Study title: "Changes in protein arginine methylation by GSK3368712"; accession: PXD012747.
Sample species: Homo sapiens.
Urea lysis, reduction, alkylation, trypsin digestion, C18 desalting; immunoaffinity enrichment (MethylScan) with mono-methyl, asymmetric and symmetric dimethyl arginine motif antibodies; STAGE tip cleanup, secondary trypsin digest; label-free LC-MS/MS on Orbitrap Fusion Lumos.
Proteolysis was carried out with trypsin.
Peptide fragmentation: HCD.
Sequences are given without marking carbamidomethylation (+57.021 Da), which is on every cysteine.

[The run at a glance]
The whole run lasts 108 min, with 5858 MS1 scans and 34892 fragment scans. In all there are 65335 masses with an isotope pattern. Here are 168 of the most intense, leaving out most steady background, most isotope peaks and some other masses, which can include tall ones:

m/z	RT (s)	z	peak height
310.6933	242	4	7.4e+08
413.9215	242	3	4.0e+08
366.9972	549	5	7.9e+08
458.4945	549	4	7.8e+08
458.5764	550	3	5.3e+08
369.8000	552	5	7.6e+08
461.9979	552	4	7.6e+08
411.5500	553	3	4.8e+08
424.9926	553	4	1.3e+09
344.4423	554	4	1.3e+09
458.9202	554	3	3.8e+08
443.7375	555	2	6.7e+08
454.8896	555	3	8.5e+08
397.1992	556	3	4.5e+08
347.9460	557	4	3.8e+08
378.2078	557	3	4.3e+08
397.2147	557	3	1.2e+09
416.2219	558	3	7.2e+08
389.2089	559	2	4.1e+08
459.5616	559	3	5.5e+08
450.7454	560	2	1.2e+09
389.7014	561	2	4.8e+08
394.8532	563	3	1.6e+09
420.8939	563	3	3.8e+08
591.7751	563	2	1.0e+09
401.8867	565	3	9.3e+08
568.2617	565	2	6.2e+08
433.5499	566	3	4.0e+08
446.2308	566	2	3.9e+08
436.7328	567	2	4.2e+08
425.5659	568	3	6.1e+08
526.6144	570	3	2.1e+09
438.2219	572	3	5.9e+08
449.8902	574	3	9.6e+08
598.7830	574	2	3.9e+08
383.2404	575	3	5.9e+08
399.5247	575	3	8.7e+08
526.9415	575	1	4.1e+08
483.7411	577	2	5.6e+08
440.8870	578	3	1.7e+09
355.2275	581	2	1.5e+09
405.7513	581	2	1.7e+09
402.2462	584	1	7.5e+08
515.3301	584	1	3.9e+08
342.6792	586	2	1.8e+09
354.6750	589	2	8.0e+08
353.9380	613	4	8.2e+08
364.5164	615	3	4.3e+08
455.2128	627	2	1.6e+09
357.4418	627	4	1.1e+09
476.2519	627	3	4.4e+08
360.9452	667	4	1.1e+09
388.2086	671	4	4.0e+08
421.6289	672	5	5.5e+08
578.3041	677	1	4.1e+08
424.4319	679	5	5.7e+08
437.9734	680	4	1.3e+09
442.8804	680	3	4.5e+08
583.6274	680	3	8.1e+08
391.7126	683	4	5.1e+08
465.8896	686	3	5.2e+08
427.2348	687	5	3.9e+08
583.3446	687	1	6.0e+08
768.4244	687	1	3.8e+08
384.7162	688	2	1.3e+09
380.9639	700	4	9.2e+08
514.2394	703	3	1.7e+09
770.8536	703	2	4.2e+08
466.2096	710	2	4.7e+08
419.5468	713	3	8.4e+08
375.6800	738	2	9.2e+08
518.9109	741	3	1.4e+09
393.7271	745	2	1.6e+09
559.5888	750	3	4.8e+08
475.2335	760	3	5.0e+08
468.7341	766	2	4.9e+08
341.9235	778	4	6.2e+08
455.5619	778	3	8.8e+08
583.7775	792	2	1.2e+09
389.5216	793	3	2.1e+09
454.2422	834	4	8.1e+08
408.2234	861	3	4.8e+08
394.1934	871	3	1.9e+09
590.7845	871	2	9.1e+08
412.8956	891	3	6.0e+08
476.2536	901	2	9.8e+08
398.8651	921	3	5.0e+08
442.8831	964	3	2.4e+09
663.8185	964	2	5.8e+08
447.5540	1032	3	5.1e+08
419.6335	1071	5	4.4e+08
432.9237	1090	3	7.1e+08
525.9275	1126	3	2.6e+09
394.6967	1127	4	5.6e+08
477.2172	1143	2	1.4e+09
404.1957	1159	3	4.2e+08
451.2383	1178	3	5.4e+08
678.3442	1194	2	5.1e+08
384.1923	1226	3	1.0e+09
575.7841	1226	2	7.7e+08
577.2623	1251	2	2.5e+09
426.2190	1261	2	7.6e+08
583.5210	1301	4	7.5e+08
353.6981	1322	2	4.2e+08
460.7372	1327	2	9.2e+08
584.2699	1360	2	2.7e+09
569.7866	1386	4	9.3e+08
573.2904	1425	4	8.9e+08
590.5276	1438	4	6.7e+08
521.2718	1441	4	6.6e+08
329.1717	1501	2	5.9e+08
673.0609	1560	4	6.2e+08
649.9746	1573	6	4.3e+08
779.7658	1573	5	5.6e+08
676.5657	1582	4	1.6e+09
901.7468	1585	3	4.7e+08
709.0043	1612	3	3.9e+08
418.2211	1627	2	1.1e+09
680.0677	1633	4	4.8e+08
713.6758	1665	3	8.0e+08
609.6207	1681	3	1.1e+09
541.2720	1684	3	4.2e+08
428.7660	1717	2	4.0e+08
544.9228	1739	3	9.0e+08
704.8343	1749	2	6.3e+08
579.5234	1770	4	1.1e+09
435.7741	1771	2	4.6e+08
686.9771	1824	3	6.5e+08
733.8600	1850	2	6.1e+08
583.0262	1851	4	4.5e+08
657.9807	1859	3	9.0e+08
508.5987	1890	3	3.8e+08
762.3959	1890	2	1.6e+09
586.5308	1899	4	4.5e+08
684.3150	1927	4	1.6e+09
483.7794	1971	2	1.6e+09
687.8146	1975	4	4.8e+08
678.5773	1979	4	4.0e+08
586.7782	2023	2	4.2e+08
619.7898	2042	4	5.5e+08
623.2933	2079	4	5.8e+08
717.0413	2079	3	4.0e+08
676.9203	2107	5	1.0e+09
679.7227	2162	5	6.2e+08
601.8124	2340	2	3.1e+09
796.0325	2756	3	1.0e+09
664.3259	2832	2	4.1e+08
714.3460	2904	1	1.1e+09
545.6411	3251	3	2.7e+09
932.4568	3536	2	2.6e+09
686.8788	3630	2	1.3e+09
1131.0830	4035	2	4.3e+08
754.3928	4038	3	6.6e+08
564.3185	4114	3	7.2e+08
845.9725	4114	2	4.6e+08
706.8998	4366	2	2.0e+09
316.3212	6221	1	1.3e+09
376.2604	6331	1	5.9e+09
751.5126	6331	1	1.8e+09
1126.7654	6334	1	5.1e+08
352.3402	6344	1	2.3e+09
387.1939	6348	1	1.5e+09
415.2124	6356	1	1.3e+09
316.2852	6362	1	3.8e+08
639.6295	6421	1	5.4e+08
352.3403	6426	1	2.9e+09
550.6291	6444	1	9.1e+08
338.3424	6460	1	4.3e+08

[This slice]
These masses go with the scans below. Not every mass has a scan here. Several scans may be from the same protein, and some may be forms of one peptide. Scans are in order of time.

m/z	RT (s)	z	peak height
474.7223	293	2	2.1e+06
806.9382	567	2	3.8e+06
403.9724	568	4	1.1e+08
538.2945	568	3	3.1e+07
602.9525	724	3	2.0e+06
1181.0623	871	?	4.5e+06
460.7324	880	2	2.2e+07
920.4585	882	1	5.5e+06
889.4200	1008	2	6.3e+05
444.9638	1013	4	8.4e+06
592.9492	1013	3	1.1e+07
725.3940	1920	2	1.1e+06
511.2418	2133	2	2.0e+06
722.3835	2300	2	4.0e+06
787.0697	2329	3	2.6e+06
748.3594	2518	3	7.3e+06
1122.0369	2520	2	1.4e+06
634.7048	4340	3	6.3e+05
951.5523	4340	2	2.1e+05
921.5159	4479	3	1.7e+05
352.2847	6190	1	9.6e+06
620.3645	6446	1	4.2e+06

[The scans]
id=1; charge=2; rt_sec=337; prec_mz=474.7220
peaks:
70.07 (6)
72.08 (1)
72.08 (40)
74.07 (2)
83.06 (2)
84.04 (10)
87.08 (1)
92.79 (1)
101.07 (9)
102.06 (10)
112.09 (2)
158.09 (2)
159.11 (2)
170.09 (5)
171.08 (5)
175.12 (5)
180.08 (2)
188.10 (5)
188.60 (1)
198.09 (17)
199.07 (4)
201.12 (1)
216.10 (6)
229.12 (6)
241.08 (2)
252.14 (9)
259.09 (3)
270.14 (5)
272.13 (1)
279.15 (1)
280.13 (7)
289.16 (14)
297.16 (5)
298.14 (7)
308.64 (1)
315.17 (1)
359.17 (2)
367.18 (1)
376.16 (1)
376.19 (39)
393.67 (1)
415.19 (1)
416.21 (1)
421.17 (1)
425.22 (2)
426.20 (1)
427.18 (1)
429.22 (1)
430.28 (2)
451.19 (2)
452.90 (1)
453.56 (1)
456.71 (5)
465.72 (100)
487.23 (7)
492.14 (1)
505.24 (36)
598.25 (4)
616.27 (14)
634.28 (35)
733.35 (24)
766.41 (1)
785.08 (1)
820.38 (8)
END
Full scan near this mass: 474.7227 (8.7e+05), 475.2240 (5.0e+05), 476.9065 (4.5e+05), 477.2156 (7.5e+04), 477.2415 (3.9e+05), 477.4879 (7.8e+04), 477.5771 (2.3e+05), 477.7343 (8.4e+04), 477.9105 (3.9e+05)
Marked peaks: 72.08 (immonium V), 84.04 (immonium E-H2O), 101.07 (a1), 102.06 (immonium E), 112.09 (immonium R-NH3), 158.09 (y1-NH3), 175.12 (y1), 188.10 (a2), 188.60 (y4++), 198.09 (b2-H2O), 199.07 (b2-NH3), 201.12 (int VE-CO), 216.10 (b2), 229.12 (int VE), 241.08 (int EE-H2O), 259.09 (int EE), 272.13 (y3-NH3), 289.16 (y3), 297.16 (b3-H2O), 298.14 (b3-NH3), 308.64 (y6-H2O++), 315.17 (b3), 359.17 (y4-NH3), 367.18 (y7++), 376.19 (y4), 426.20 (b4-H2O), 427.18 (b4-NH3), 465.72 (p-H2O++), 487.23 (y5-H2O), 505.24 (y5), 616.27 (y6-H2O), 634.28 (y6), 733.35 (y7), 820.38 (y8)
Peptide candidates:
- QSVEESGGR: 99%

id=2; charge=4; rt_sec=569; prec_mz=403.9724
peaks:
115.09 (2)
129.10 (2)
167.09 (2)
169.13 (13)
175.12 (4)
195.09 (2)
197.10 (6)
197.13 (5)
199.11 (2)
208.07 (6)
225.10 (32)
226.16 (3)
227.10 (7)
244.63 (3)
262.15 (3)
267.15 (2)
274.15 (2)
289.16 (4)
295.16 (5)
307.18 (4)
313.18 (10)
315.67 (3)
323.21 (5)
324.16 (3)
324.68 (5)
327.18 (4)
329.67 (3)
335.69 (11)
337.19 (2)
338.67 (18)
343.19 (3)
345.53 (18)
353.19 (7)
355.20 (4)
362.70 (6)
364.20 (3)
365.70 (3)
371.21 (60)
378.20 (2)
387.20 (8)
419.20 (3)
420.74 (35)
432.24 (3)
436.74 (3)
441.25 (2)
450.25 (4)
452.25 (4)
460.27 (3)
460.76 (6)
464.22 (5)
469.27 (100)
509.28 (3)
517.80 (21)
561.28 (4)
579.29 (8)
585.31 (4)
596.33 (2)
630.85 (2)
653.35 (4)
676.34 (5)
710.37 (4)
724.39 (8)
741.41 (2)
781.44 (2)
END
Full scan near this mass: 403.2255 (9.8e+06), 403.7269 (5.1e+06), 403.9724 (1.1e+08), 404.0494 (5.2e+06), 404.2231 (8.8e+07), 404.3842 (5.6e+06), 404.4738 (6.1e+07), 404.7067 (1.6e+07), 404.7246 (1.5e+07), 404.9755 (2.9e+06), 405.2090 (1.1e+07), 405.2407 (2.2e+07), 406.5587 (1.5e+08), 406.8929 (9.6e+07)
Marked peaks: 169.13 (int PV-CO), 175.12 (y1), 197.10 (a2), 197.13 (int PV), 199.11 (int PE-CO), 225.10 (b2), 226.16 (int KP), 227.10 (int PE), 289.16 (y3), 307.18 (y6++), 313.18 (y10+++), 324.16 (int PEP), 327.18 (y7-NH3++), 329.67 (b6-H2O++), 335.69 (y7++), 337.19 (int KPE-H2O), 338.67 (b6++), 345.53 (y11+++), 353.19 (b3), 355.20 (int KPE), 362.70 (y8-NH3++), 371.21 (y8++), 378.20 (b7-H2O++), 387.20 (b7++), 420.74 (y9++), 432.24 (b4-H2O), 450.25 (b4), 452.25 (int KPEP), 460.76 (y10-NH3++), 469.27 (y10++), 509.28 (y15+++), 517.80 (y11++), 561.28 (b5-H2O), 579.29 (b5), 596.33 (y6-NH3), 630.85 (y13++), 653.35 (y7-NH3), 676.34 (b6), 724.39 (y8-NH3), 741.41 (y8)
Peptide candidates:
- SHKPEPPVAGPGR[+14.0157]GGR: 99%

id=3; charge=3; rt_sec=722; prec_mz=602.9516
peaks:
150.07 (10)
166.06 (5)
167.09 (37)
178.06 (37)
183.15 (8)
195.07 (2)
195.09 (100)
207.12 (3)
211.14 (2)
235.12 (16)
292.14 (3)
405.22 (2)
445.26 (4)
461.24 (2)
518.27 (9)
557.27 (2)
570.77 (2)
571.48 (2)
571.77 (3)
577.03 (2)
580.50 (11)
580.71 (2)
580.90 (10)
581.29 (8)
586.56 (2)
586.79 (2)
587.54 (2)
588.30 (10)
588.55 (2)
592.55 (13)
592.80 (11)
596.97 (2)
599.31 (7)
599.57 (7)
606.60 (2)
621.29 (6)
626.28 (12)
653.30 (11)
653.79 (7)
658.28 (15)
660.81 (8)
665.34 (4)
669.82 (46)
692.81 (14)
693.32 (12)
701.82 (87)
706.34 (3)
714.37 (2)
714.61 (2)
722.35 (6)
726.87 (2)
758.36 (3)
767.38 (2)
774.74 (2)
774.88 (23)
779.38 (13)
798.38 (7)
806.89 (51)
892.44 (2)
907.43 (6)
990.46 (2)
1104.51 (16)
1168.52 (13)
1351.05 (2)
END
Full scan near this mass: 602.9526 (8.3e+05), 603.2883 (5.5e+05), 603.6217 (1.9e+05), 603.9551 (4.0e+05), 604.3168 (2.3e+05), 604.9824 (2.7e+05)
Marked peaks: 167.09 (a2), 183.15 (int PI-CO), 195.09 (b2), 207.12 (int HP-CO), 211.14 (int PI), 235.12 (int HP), 292.14 (b3), 405.22 (b4), 461.24 (y4), 518.27 (y5), 621.29 (y13-CH4SO++), 653.30 (y13++), 665.34 (y6), 669.82 (y14-CH4SO++), 692.81 (y14-H2O++), 693.32 (b15-H2O++), 701.82 (y14++), 722.35 (y7), 758.36 (y15++), 774.88 (y16-CH4SO++), 779.38 (y8), 798.38 (y16-NH3++), 806.89 (y16++), 907.43 (y9), 1104.51 (y12-CH4SO), 1168.52 (y12)
Peptide candidates:
- GHPIPHGGM[+15.9949]QGGFGGQSR[+14.0157]: 99%

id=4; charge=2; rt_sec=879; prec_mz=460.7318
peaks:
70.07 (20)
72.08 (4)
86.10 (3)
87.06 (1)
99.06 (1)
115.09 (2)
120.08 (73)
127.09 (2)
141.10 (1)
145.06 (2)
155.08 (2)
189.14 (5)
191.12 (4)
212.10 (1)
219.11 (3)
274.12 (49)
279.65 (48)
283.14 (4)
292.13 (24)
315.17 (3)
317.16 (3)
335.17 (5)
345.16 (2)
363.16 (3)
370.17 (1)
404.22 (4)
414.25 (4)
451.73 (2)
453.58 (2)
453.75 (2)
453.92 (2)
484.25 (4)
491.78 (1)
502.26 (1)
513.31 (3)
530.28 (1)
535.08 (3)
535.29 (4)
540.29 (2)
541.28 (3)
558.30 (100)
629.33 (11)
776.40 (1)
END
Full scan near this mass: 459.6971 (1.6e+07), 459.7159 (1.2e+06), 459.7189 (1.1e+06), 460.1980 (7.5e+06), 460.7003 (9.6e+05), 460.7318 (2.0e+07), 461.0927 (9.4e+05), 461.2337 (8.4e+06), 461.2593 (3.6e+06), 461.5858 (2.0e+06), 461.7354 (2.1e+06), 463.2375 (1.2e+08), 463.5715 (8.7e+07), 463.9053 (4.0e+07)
Marked peaks: 70.07 (immonium P), 120.08 (immonium F), 127.09 (int PG-CO), 145.06 (b2), 155.08 (int PG), 189.14 (y1), 191.12 (int FA-CO), 212.10 (int PGG), 219.11 (int FA), 274.12 (b3-H2O), 279.65 (y6++), 283.14 (int APGG), 292.13 (b3), 315.17 (y7++), 335.17 (a4), 345.16 (b4-H2O), 363.16 (b4), 370.17 (int PGGAS), 404.22 (y4), 451.73 (p-H2O++), 540.29 (y6-H2O), 541.28 (y6-NH3), 558.30 (y6), 629.33 (y7), 776.40 (y8)
Peptide candidates:
- GSFAPGGASR[+14.0157]: 98%

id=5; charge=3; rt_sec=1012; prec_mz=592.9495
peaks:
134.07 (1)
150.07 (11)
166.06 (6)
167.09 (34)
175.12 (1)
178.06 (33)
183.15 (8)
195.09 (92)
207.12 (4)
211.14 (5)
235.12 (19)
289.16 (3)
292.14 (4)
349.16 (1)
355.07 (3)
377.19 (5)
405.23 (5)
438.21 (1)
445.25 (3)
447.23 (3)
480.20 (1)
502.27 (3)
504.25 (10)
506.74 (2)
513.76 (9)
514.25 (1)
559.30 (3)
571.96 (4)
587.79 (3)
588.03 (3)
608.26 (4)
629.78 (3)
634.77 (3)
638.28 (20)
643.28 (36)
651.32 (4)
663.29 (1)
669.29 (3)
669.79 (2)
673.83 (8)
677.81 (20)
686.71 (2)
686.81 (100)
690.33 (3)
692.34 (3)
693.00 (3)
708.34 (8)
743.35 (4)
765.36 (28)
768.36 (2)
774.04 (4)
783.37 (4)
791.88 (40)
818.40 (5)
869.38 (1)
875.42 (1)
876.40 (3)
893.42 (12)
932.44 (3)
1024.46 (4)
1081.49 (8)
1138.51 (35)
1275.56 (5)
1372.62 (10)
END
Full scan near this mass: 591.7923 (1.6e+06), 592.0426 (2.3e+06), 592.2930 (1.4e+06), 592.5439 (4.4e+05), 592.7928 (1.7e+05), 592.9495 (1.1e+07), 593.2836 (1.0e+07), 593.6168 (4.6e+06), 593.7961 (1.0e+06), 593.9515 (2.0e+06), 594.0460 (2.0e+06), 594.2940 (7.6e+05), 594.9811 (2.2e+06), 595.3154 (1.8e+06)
Against scan 3, the neutral mass is about 30.01 Da lighter. Shared peaks include scan 3's b2, b3 and b4. Moved by the same mass, divided by the ion's charge: scan 3's y12 to 1138.51, y13++ to 638.28, y14++ to 686.81, y15++ to 743.35, y16++ to 791.88.
Marked peaks: 167.09 (a2), 175.12 (y1), 183.15 (int PI-CO), 195.09 (b2), 207.12 (int HP-CO), 211.14 (int PI), 235.12 (int HP), 292.14 (b3), 349.16 (int PHGG), 377.19 (b8++), 405.23 (b4), 438.21 (y9-H2O++), 445.25 (int HPIP), 447.23 (y4), 480.20 (int PHGGM), 502.27 (b5), 504.25 (y5), 506.74 (b10++), 559.30 (int PIPHGG), 608.26 (int PHGGMQ), 629.78 (y13-NH3++), 638.28 (y13++), 651.32 (y6), 677.81 (y14-H2O++), 686.81 (y14++), 690.33 (y7-H2O), 708.34 (y7), 743.35 (y15++), 765.36 (y8), 783.37 (y16-NH3++), 791.88 (y16++), 875.42 (y9-H2O), 876.40 (y9-NH3), 893.42 (y9), 1024.46 (y10), 1081.49 (y11), 1138.51 (y12), 1275.56 (y13), 1372.62 (y14)
Peptide candidates:
- GHPIPHGGMQGGFGGQSR: 99%

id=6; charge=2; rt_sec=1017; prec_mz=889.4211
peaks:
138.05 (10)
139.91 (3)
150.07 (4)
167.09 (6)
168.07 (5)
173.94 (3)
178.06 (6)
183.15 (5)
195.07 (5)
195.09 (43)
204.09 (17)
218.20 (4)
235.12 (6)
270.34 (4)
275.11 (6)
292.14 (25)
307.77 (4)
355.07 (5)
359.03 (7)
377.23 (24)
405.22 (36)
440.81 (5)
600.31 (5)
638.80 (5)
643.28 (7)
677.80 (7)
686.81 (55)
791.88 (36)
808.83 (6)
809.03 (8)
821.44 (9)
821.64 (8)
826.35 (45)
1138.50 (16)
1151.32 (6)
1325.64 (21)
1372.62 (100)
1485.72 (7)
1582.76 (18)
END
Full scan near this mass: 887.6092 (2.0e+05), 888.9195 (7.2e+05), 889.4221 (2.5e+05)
Marked peaks: 167.09 (a2), 195.09 (b2), 235.12 (int HP), 292.14 (b3), 377.23 (a4), 405.22 (b4), 677.80 (y14-H2O++), 686.81 (y14++), 791.88 (y16++), 1138.50 (y12), 1372.62 (y14), 1485.72 (y15), 1582.76 (y16)
Peptide candidates:
- GHPIPHGGMQGGFGGQSR picked at isotope +1: 60%
- anything else: 40%

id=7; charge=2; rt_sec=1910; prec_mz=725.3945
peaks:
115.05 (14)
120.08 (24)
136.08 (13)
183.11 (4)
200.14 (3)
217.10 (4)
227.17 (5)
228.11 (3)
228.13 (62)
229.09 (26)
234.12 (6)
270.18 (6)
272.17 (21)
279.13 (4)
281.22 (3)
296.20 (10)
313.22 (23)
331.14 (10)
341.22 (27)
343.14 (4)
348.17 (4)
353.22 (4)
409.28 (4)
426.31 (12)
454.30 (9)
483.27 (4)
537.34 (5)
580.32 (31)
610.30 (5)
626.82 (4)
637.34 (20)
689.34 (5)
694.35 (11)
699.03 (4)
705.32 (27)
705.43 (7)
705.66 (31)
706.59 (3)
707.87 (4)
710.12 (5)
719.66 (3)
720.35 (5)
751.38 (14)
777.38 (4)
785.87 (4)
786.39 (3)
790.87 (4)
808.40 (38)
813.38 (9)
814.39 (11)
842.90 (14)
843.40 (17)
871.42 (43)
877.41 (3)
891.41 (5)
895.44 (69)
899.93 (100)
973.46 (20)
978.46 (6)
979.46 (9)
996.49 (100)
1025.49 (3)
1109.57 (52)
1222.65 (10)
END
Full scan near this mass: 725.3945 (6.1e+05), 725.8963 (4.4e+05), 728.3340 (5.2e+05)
Marked peaks: 200.14 (a3), 227.17 (int LL), 228.13 (b3), 229.09 (int GNG), 270.18 (int GVL), 272.17 (y2), 313.22 (a4), 341.22 (b4), 426.31 (a5), 454.30 (b5), 483.27 (y4), 537.34 (b6-H2O), 580.32 (y5), 637.34 (y6), 751.38 (y7), 808.40 (y8), 895.44 (y9), 979.46 (y10-NH3), 996.49 (y10), 1109.57 (y11), 1222.65 (y12)
Peptide candidates:
- AGVLLTSGNGPPNPR: 99%

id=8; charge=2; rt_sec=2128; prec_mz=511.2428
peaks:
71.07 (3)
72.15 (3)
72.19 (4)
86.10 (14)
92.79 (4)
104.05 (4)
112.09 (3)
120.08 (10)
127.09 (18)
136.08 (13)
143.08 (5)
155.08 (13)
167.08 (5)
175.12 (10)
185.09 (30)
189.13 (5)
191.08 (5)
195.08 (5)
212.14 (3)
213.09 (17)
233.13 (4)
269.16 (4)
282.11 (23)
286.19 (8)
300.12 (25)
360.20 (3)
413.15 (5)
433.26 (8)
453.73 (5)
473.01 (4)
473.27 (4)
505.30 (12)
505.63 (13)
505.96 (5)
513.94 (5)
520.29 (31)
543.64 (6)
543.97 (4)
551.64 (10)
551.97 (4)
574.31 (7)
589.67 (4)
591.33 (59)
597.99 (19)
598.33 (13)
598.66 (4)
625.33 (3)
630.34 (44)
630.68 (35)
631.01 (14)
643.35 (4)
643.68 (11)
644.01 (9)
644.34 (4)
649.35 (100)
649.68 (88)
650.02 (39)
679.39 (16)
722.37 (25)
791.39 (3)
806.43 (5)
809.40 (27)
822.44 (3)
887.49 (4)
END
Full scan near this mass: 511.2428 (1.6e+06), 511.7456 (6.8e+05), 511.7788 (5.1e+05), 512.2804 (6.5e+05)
Marked peaks: 104.05 (immonium M), 120.08 (immonium F), 185.09 (a2), 189.13 (y1), 195.08 (b2-H2O), 213.09 (b2), 269.16 (y2-NH3), 282.11 (b3-H2O), 286.19 (y2), 300.12 (b3), 413.15 (b4-H2O), 433.26 (y3), 453.73 (y8++), 520.29 (y4), 591.33 (y5), 722.37 (y6), 791.39 (y7-H2O), 809.40 (y7)
Peptide candidates:
- DPSMASFPR[+14.0157]: 99%

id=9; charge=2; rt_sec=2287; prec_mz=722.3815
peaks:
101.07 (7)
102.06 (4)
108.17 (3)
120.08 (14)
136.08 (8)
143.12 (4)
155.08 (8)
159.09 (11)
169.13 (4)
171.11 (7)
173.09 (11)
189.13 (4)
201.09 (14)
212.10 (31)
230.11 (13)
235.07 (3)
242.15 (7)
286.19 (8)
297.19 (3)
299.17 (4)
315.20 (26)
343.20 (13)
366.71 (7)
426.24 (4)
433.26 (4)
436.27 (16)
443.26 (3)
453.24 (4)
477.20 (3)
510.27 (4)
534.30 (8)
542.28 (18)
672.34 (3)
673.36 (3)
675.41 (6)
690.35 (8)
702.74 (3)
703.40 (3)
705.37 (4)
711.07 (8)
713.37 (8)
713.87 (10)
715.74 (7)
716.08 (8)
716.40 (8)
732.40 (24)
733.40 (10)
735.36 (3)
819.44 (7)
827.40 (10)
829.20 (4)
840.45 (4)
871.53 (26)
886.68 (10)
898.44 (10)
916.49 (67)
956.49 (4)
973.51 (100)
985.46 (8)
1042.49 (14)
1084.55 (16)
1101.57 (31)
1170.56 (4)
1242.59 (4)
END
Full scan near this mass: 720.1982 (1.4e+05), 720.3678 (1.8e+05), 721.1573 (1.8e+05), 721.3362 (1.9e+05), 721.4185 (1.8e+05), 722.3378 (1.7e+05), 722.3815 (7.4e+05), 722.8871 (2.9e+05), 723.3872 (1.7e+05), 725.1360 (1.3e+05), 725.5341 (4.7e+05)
Marked peaks: 101.07 (immonium Q), 120.08 (immonium F), 143.12 (int GL-CO), 155.08 (b2-H2O), 171.11 (int GL), 173.09 (b2), 189.13 (y1), 212.10 (b3-H2O), 230.11 (b3), 242.15 (int LQ), 286.19 (y2), 299.17 (int GLQ), 315.20 (a4), 343.20 (b4), 433.26 (y3), 453.24 (b5-H2O), 510.27 (b6-H2O), 534.30 (y4), 542.28 (y10-H2O++), 713.37 (p-H2O++), 713.87 (p-NH3++), 732.40 (y6), 819.44 (y7), 916.49 (y8), 956.49 (y9-NH3), 973.51 (y9), 1084.55 (y10-NH3), 1101.57 (y10)
Peptide candidates:
- ATGLQGPSPTTFPR[+14.0157]: 99%

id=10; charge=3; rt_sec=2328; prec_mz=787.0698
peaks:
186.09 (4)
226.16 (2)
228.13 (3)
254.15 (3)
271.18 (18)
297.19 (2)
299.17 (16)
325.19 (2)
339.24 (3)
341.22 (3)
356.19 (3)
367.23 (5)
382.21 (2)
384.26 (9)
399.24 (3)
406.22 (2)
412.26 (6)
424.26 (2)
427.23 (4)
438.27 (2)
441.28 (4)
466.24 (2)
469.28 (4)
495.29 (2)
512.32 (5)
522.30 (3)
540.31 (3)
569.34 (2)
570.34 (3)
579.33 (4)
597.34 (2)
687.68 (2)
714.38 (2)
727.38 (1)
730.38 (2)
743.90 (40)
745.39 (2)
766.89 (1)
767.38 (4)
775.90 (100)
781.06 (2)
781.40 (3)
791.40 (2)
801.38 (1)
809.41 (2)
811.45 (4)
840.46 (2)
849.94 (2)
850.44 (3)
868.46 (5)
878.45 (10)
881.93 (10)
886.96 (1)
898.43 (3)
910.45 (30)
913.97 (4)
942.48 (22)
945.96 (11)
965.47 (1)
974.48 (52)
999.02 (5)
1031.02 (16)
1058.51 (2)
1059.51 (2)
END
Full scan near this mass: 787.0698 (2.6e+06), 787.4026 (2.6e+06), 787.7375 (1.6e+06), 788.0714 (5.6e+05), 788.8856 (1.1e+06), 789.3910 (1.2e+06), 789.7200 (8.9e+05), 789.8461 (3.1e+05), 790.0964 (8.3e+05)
Marked peaks: 186.09 (b3), 228.13 (int NL), 271.18 (a4), 299.17 (b4), 325.19 (int PNL), 341.22 (int GGLL), 382.21 (int GPNL), 384.26 (a5), 399.24 (y3-NH3), 406.22 (y8++), 412.26 (b5), 441.28 (a6), 469.28 (b6), 512.32 (a7), 522.30 (b7-H2O), 540.31 (b7), 570.34 (y5), 579.33 (b8-H2O), 727.38 (y15++), 743.90 (y16-CH4SO++), 766.89 (y16-H2O++), 767.38 (y16-NH3++), 775.90 (y16++), 781.06 (p-H2O+++), 791.40 (b10-H2O), 809.41 (b10), 811.45 (y8), 849.94 (y18-CH4SO++), 850.44 (y18-CH4SO++ iso1), 868.46 (y9), 878.45 (y19-CH4SO++), 881.93 (y18++), 910.45 (y19++), 913.97 (y20-CH4SO++), 942.48 (y21-CH4SO++), 945.96 (y20++), 965.47 (y21-H2O++), 974.48 (y21++), 999.02 (y22-CH4SO++), 1031.02 (y22++)
Peptide candidates:
- AGGLLGAGPDPR[+14.0157]GGGPM[+15.9949]GPGSGPNLR[+14.0157]: 35%
- anything else: 65%

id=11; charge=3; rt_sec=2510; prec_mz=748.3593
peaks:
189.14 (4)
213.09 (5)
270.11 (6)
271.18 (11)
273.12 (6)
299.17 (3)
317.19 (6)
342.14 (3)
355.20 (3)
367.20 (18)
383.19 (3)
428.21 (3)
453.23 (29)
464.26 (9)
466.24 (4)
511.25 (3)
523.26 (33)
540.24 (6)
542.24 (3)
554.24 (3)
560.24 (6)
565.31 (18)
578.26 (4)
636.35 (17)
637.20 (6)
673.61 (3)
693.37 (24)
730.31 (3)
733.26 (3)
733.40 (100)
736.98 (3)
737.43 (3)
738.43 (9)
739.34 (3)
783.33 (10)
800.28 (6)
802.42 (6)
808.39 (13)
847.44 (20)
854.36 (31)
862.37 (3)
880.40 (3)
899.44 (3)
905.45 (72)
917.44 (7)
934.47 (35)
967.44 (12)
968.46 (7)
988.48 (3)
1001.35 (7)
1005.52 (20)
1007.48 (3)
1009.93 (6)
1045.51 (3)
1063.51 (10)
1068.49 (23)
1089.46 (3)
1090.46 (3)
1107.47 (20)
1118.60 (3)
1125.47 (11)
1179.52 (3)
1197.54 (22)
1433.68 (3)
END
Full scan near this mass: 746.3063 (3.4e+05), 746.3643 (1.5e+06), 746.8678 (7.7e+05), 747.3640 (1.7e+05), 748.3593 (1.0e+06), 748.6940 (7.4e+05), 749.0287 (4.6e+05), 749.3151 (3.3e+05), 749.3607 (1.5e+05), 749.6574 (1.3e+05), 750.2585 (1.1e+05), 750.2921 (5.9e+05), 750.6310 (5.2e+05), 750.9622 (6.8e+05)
Marked peaks: 189.14 (y1), 273.12 (b4), 317.19 (y2), 342.14 (b5-H2O), 367.20 (y6++), 464.26 (y3), 560.24 (b7-H2O), 565.31 (y4), 578.26 (b7), 636.35 (y5), 733.40 (y6), 847.44 (y7), 862.37 (b10-H2O), 917.44 (y8-NH3), 934.47 (y8), 988.48 (y9-NH3), 1005.52 (y9), 1107.47 (b13-H2O), 1118.60 (y10), 1125.47 (b13)
Peptide candidates:
- GAGSSAFSQSSGTLASNPATFQR[+14.0157]: 99%

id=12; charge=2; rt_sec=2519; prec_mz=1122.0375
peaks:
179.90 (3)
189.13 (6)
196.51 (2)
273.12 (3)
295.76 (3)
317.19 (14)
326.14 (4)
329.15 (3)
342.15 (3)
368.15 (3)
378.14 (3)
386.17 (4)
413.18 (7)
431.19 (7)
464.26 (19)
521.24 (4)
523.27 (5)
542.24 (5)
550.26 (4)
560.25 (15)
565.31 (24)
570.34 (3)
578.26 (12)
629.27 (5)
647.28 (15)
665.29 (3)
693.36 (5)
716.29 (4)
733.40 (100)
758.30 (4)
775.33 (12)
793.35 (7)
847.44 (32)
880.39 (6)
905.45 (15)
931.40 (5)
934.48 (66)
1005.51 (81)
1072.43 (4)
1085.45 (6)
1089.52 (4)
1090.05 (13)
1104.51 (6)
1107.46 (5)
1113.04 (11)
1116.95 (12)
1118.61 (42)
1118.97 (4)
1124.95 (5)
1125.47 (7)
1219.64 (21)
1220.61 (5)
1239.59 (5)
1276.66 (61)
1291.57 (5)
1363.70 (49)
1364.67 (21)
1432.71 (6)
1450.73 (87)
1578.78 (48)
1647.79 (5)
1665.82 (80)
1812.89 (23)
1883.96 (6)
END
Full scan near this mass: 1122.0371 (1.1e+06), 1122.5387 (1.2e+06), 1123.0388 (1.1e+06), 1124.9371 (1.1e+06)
Same neutral mass as scan 11, at another charge and at about the same time. Shared peaks include scan 11's y2, y3, y4, y6, y7, y8, y9 and y10.
Marked peaks: 189.13 (y1), 273.12 (b4), 317.19 (y2), 342.15 (b5-H2O), 413.18 (b6-H2O), 431.19 (b6), 464.26 (y3), 550.26 (a7), 560.25 (b7-H2O), 565.31 (y4), 578.26 (b7), 647.28 (b8-H2O), 665.29 (b8), 733.40 (y6), 775.33 (b9-H2O), 793.35 (b9), 847.44 (y7), 880.39 (b10), 934.48 (y8), 1005.51 (y9), 1107.46 (b13-H2O), 1113.04 (p-H2O++), 1118.61 (y10), 1219.64 (y11), 1276.66 (y12), 1363.70 (y13), 1432.71 (y14-H2O), 1450.73 (y14), 1578.78 (y15), 1647.79 (y16-H2O), 1665.82 (y16), 1812.89 (y17)
Peptide candidates:
- GAGSSAFSQSSGTLASNPATFQR[+14.0157]: 99%

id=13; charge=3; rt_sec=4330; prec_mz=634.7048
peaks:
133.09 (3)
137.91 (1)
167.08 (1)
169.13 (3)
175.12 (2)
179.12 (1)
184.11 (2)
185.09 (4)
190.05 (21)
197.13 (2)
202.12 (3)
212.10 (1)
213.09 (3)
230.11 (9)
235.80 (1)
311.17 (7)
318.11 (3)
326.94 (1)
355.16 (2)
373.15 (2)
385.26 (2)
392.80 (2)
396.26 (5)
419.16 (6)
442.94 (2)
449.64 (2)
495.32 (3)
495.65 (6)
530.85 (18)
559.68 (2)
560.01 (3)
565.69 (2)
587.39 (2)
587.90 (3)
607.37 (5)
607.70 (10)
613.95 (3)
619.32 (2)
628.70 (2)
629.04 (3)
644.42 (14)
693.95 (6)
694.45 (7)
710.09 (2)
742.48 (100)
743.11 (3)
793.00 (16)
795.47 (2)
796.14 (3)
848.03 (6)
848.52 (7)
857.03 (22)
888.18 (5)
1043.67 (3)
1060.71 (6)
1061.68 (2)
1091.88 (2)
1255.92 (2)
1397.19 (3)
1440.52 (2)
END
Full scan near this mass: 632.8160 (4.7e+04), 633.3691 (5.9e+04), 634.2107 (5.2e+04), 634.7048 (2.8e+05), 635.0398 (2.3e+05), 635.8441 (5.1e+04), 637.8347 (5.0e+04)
Marked peaks: 169.13 (int PV-CO), 175.12 (y1), 190.05 (b1), 197.13 (int PV), 202.12 (int QT-CO), 212.10 (int QT-H2O), 230.11 (int QT), 311.17 (int PVN), 318.11 (b2), 355.16 (b3-CH4SO), 385.26 (y3), 419.16 (b3), 495.32 (y13+++), 530.85 (y9++), 587.39 (y10++), 587.90 (y10++ iso1), 628.70 (p-H2O+++), 629.04 (p-H2O+++ iso1), 644.42 (y11++), 693.95 (y12++), 694.45 (y12++ iso1), 742.48 (y13++), 793.00 (y14++), 848.03 (y15-H2O++), 848.52 (y15-NH3++), 857.03 (y15++), 1043.67 (y9-NH3)
Peptide candidates:
- [+42.0106]-M[+15.9949]QTPVNIPVPVLR[+14.0157]LPR: 99%

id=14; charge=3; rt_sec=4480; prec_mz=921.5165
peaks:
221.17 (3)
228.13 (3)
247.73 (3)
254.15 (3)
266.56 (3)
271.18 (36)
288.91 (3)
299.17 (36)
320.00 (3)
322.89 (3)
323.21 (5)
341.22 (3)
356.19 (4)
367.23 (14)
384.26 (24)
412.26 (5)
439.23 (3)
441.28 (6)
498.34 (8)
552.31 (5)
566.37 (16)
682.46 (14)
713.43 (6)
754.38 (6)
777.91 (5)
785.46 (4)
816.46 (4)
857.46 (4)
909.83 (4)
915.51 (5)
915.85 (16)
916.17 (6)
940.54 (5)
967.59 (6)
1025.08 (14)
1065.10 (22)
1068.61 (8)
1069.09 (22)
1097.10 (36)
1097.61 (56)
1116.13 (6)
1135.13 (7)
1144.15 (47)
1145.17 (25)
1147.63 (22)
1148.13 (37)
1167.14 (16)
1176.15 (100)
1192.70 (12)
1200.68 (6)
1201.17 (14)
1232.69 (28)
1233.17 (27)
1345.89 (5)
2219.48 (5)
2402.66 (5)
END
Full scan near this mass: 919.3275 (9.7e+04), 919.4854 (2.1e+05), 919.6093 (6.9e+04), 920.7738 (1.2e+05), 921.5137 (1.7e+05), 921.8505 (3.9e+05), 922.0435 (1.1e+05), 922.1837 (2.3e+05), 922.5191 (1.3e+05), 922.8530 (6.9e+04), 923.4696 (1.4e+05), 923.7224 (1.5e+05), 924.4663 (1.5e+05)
Marked peaks: 228.13 (int LN), 271.18 (y2-NH3), 299.17 (b4), 341.22 (int LNL), 384.26 (y3-NH3), 412.26 (b5), 498.34 (y4), 552.31 (b7-H2O), 682.46 (y6), 915.51 (p-H2O+++), 915.85 (p-NH3+++), 967.59 (y9), 1025.08 (y19++), 1068.61 (y20++), 1097.10 (y21++), 1097.61 (y21++ iso1), 1144.15 (y23-CH4SO++), 1147.63 (y22++), 1148.13 (y22++ iso1), 1167.14 (y23-H2O++), 1176.15 (y23++), 1192.70 (y11), 1232.69 (y24++)
Peptide candidates:
- AGGLLGTGSGLNLR[+28.0313]M[+15.9949]AGPQGLDLAPILR: 35%
- anything else: 65%

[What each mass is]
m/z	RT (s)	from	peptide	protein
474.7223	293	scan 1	QSVEESGGR	-
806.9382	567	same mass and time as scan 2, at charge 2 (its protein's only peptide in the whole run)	SHKPEPPVAGPGR[+14.0157]GGR	WDR70 (rests on one peptide)
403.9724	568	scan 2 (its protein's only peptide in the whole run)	SHKPEPPVAGPGR[+14.0157]GGR	WDR70 (rests on one peptide)
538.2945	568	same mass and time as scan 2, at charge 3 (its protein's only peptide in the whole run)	SHKPEPPVAGPGR[+14.0157]GGR	WDR70 (rests on one peptide)
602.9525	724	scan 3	GHPIPHGGM[+15.9949]QGGFGGQSR[+14.0157]	SAFB
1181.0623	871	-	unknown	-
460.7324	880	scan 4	GSFAPGGASR[+14.0157]	SAFB
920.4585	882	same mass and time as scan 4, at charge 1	GSFAPGGASR[+14.0157]	SAFB
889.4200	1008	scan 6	GHPIPHGGMQGGFGGQSR picked at isotope +1 (uncertain)	SAFB, if the peptide is right
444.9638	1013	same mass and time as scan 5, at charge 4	GHPIPHGGMQGGFGGQSR	SAFB
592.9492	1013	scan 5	GHPIPHGGMQGGFGGQSR	SAFB
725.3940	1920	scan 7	AGVLLTSGNGPPNPR	DERPC
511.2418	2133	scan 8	DPSMASFPR[+14.0157]	DERPC
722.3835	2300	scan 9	ATGLQGPSPTTFPR[+14.0157]	DERPC
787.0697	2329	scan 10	AGGLLGAGPDPR[+14.0157]GGGPM[+15.9949]GPGSGPNLR[+14.0157] (only a guess)	DERPC, if the peptide is right
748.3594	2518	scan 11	GAGSSAFSQSSGTLASNPATFQR[+14.0157]	DERPC
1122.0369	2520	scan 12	GAGSSAFSQSSGTLASNPATFQR[+14.0157]	DERPC
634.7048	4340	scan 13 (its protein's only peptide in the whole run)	[+42.0106]-M[+15.9949]QTPVNIPVPVLR[+14.0157]LPR	GEMIN7 (rests on one peptide)
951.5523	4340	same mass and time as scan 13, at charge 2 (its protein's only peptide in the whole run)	[+42.0106]-M[+15.9949]QTPVNIPVPVLR[+14.0157]LPR	GEMIN7 (rests on one peptide)
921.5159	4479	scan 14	AGGLLGTGSGLNLR[+28.0313]M[+15.9949]AGPQGLDLAPILR (only a guess)	DERPC, if the peptide is right
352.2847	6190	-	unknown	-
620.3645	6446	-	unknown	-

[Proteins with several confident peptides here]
- Scans 3, 4 and 5: 2 peptides of Scaffold attachment factor B1 (SAFB, Q15424). These scans cover residues 875-902 of its 915 residues. Scan 6 may belong here too.
- Scans 7, 8, 9, 11 and 12: 4 peptides of Decreased expression in renal and prostate cancer protein (DERPC, P0CG12). These scans cover residues 92-100, 187-201, 365-387 and 416-429 of its 524 residues. Scans 10 and 14 may belong here too.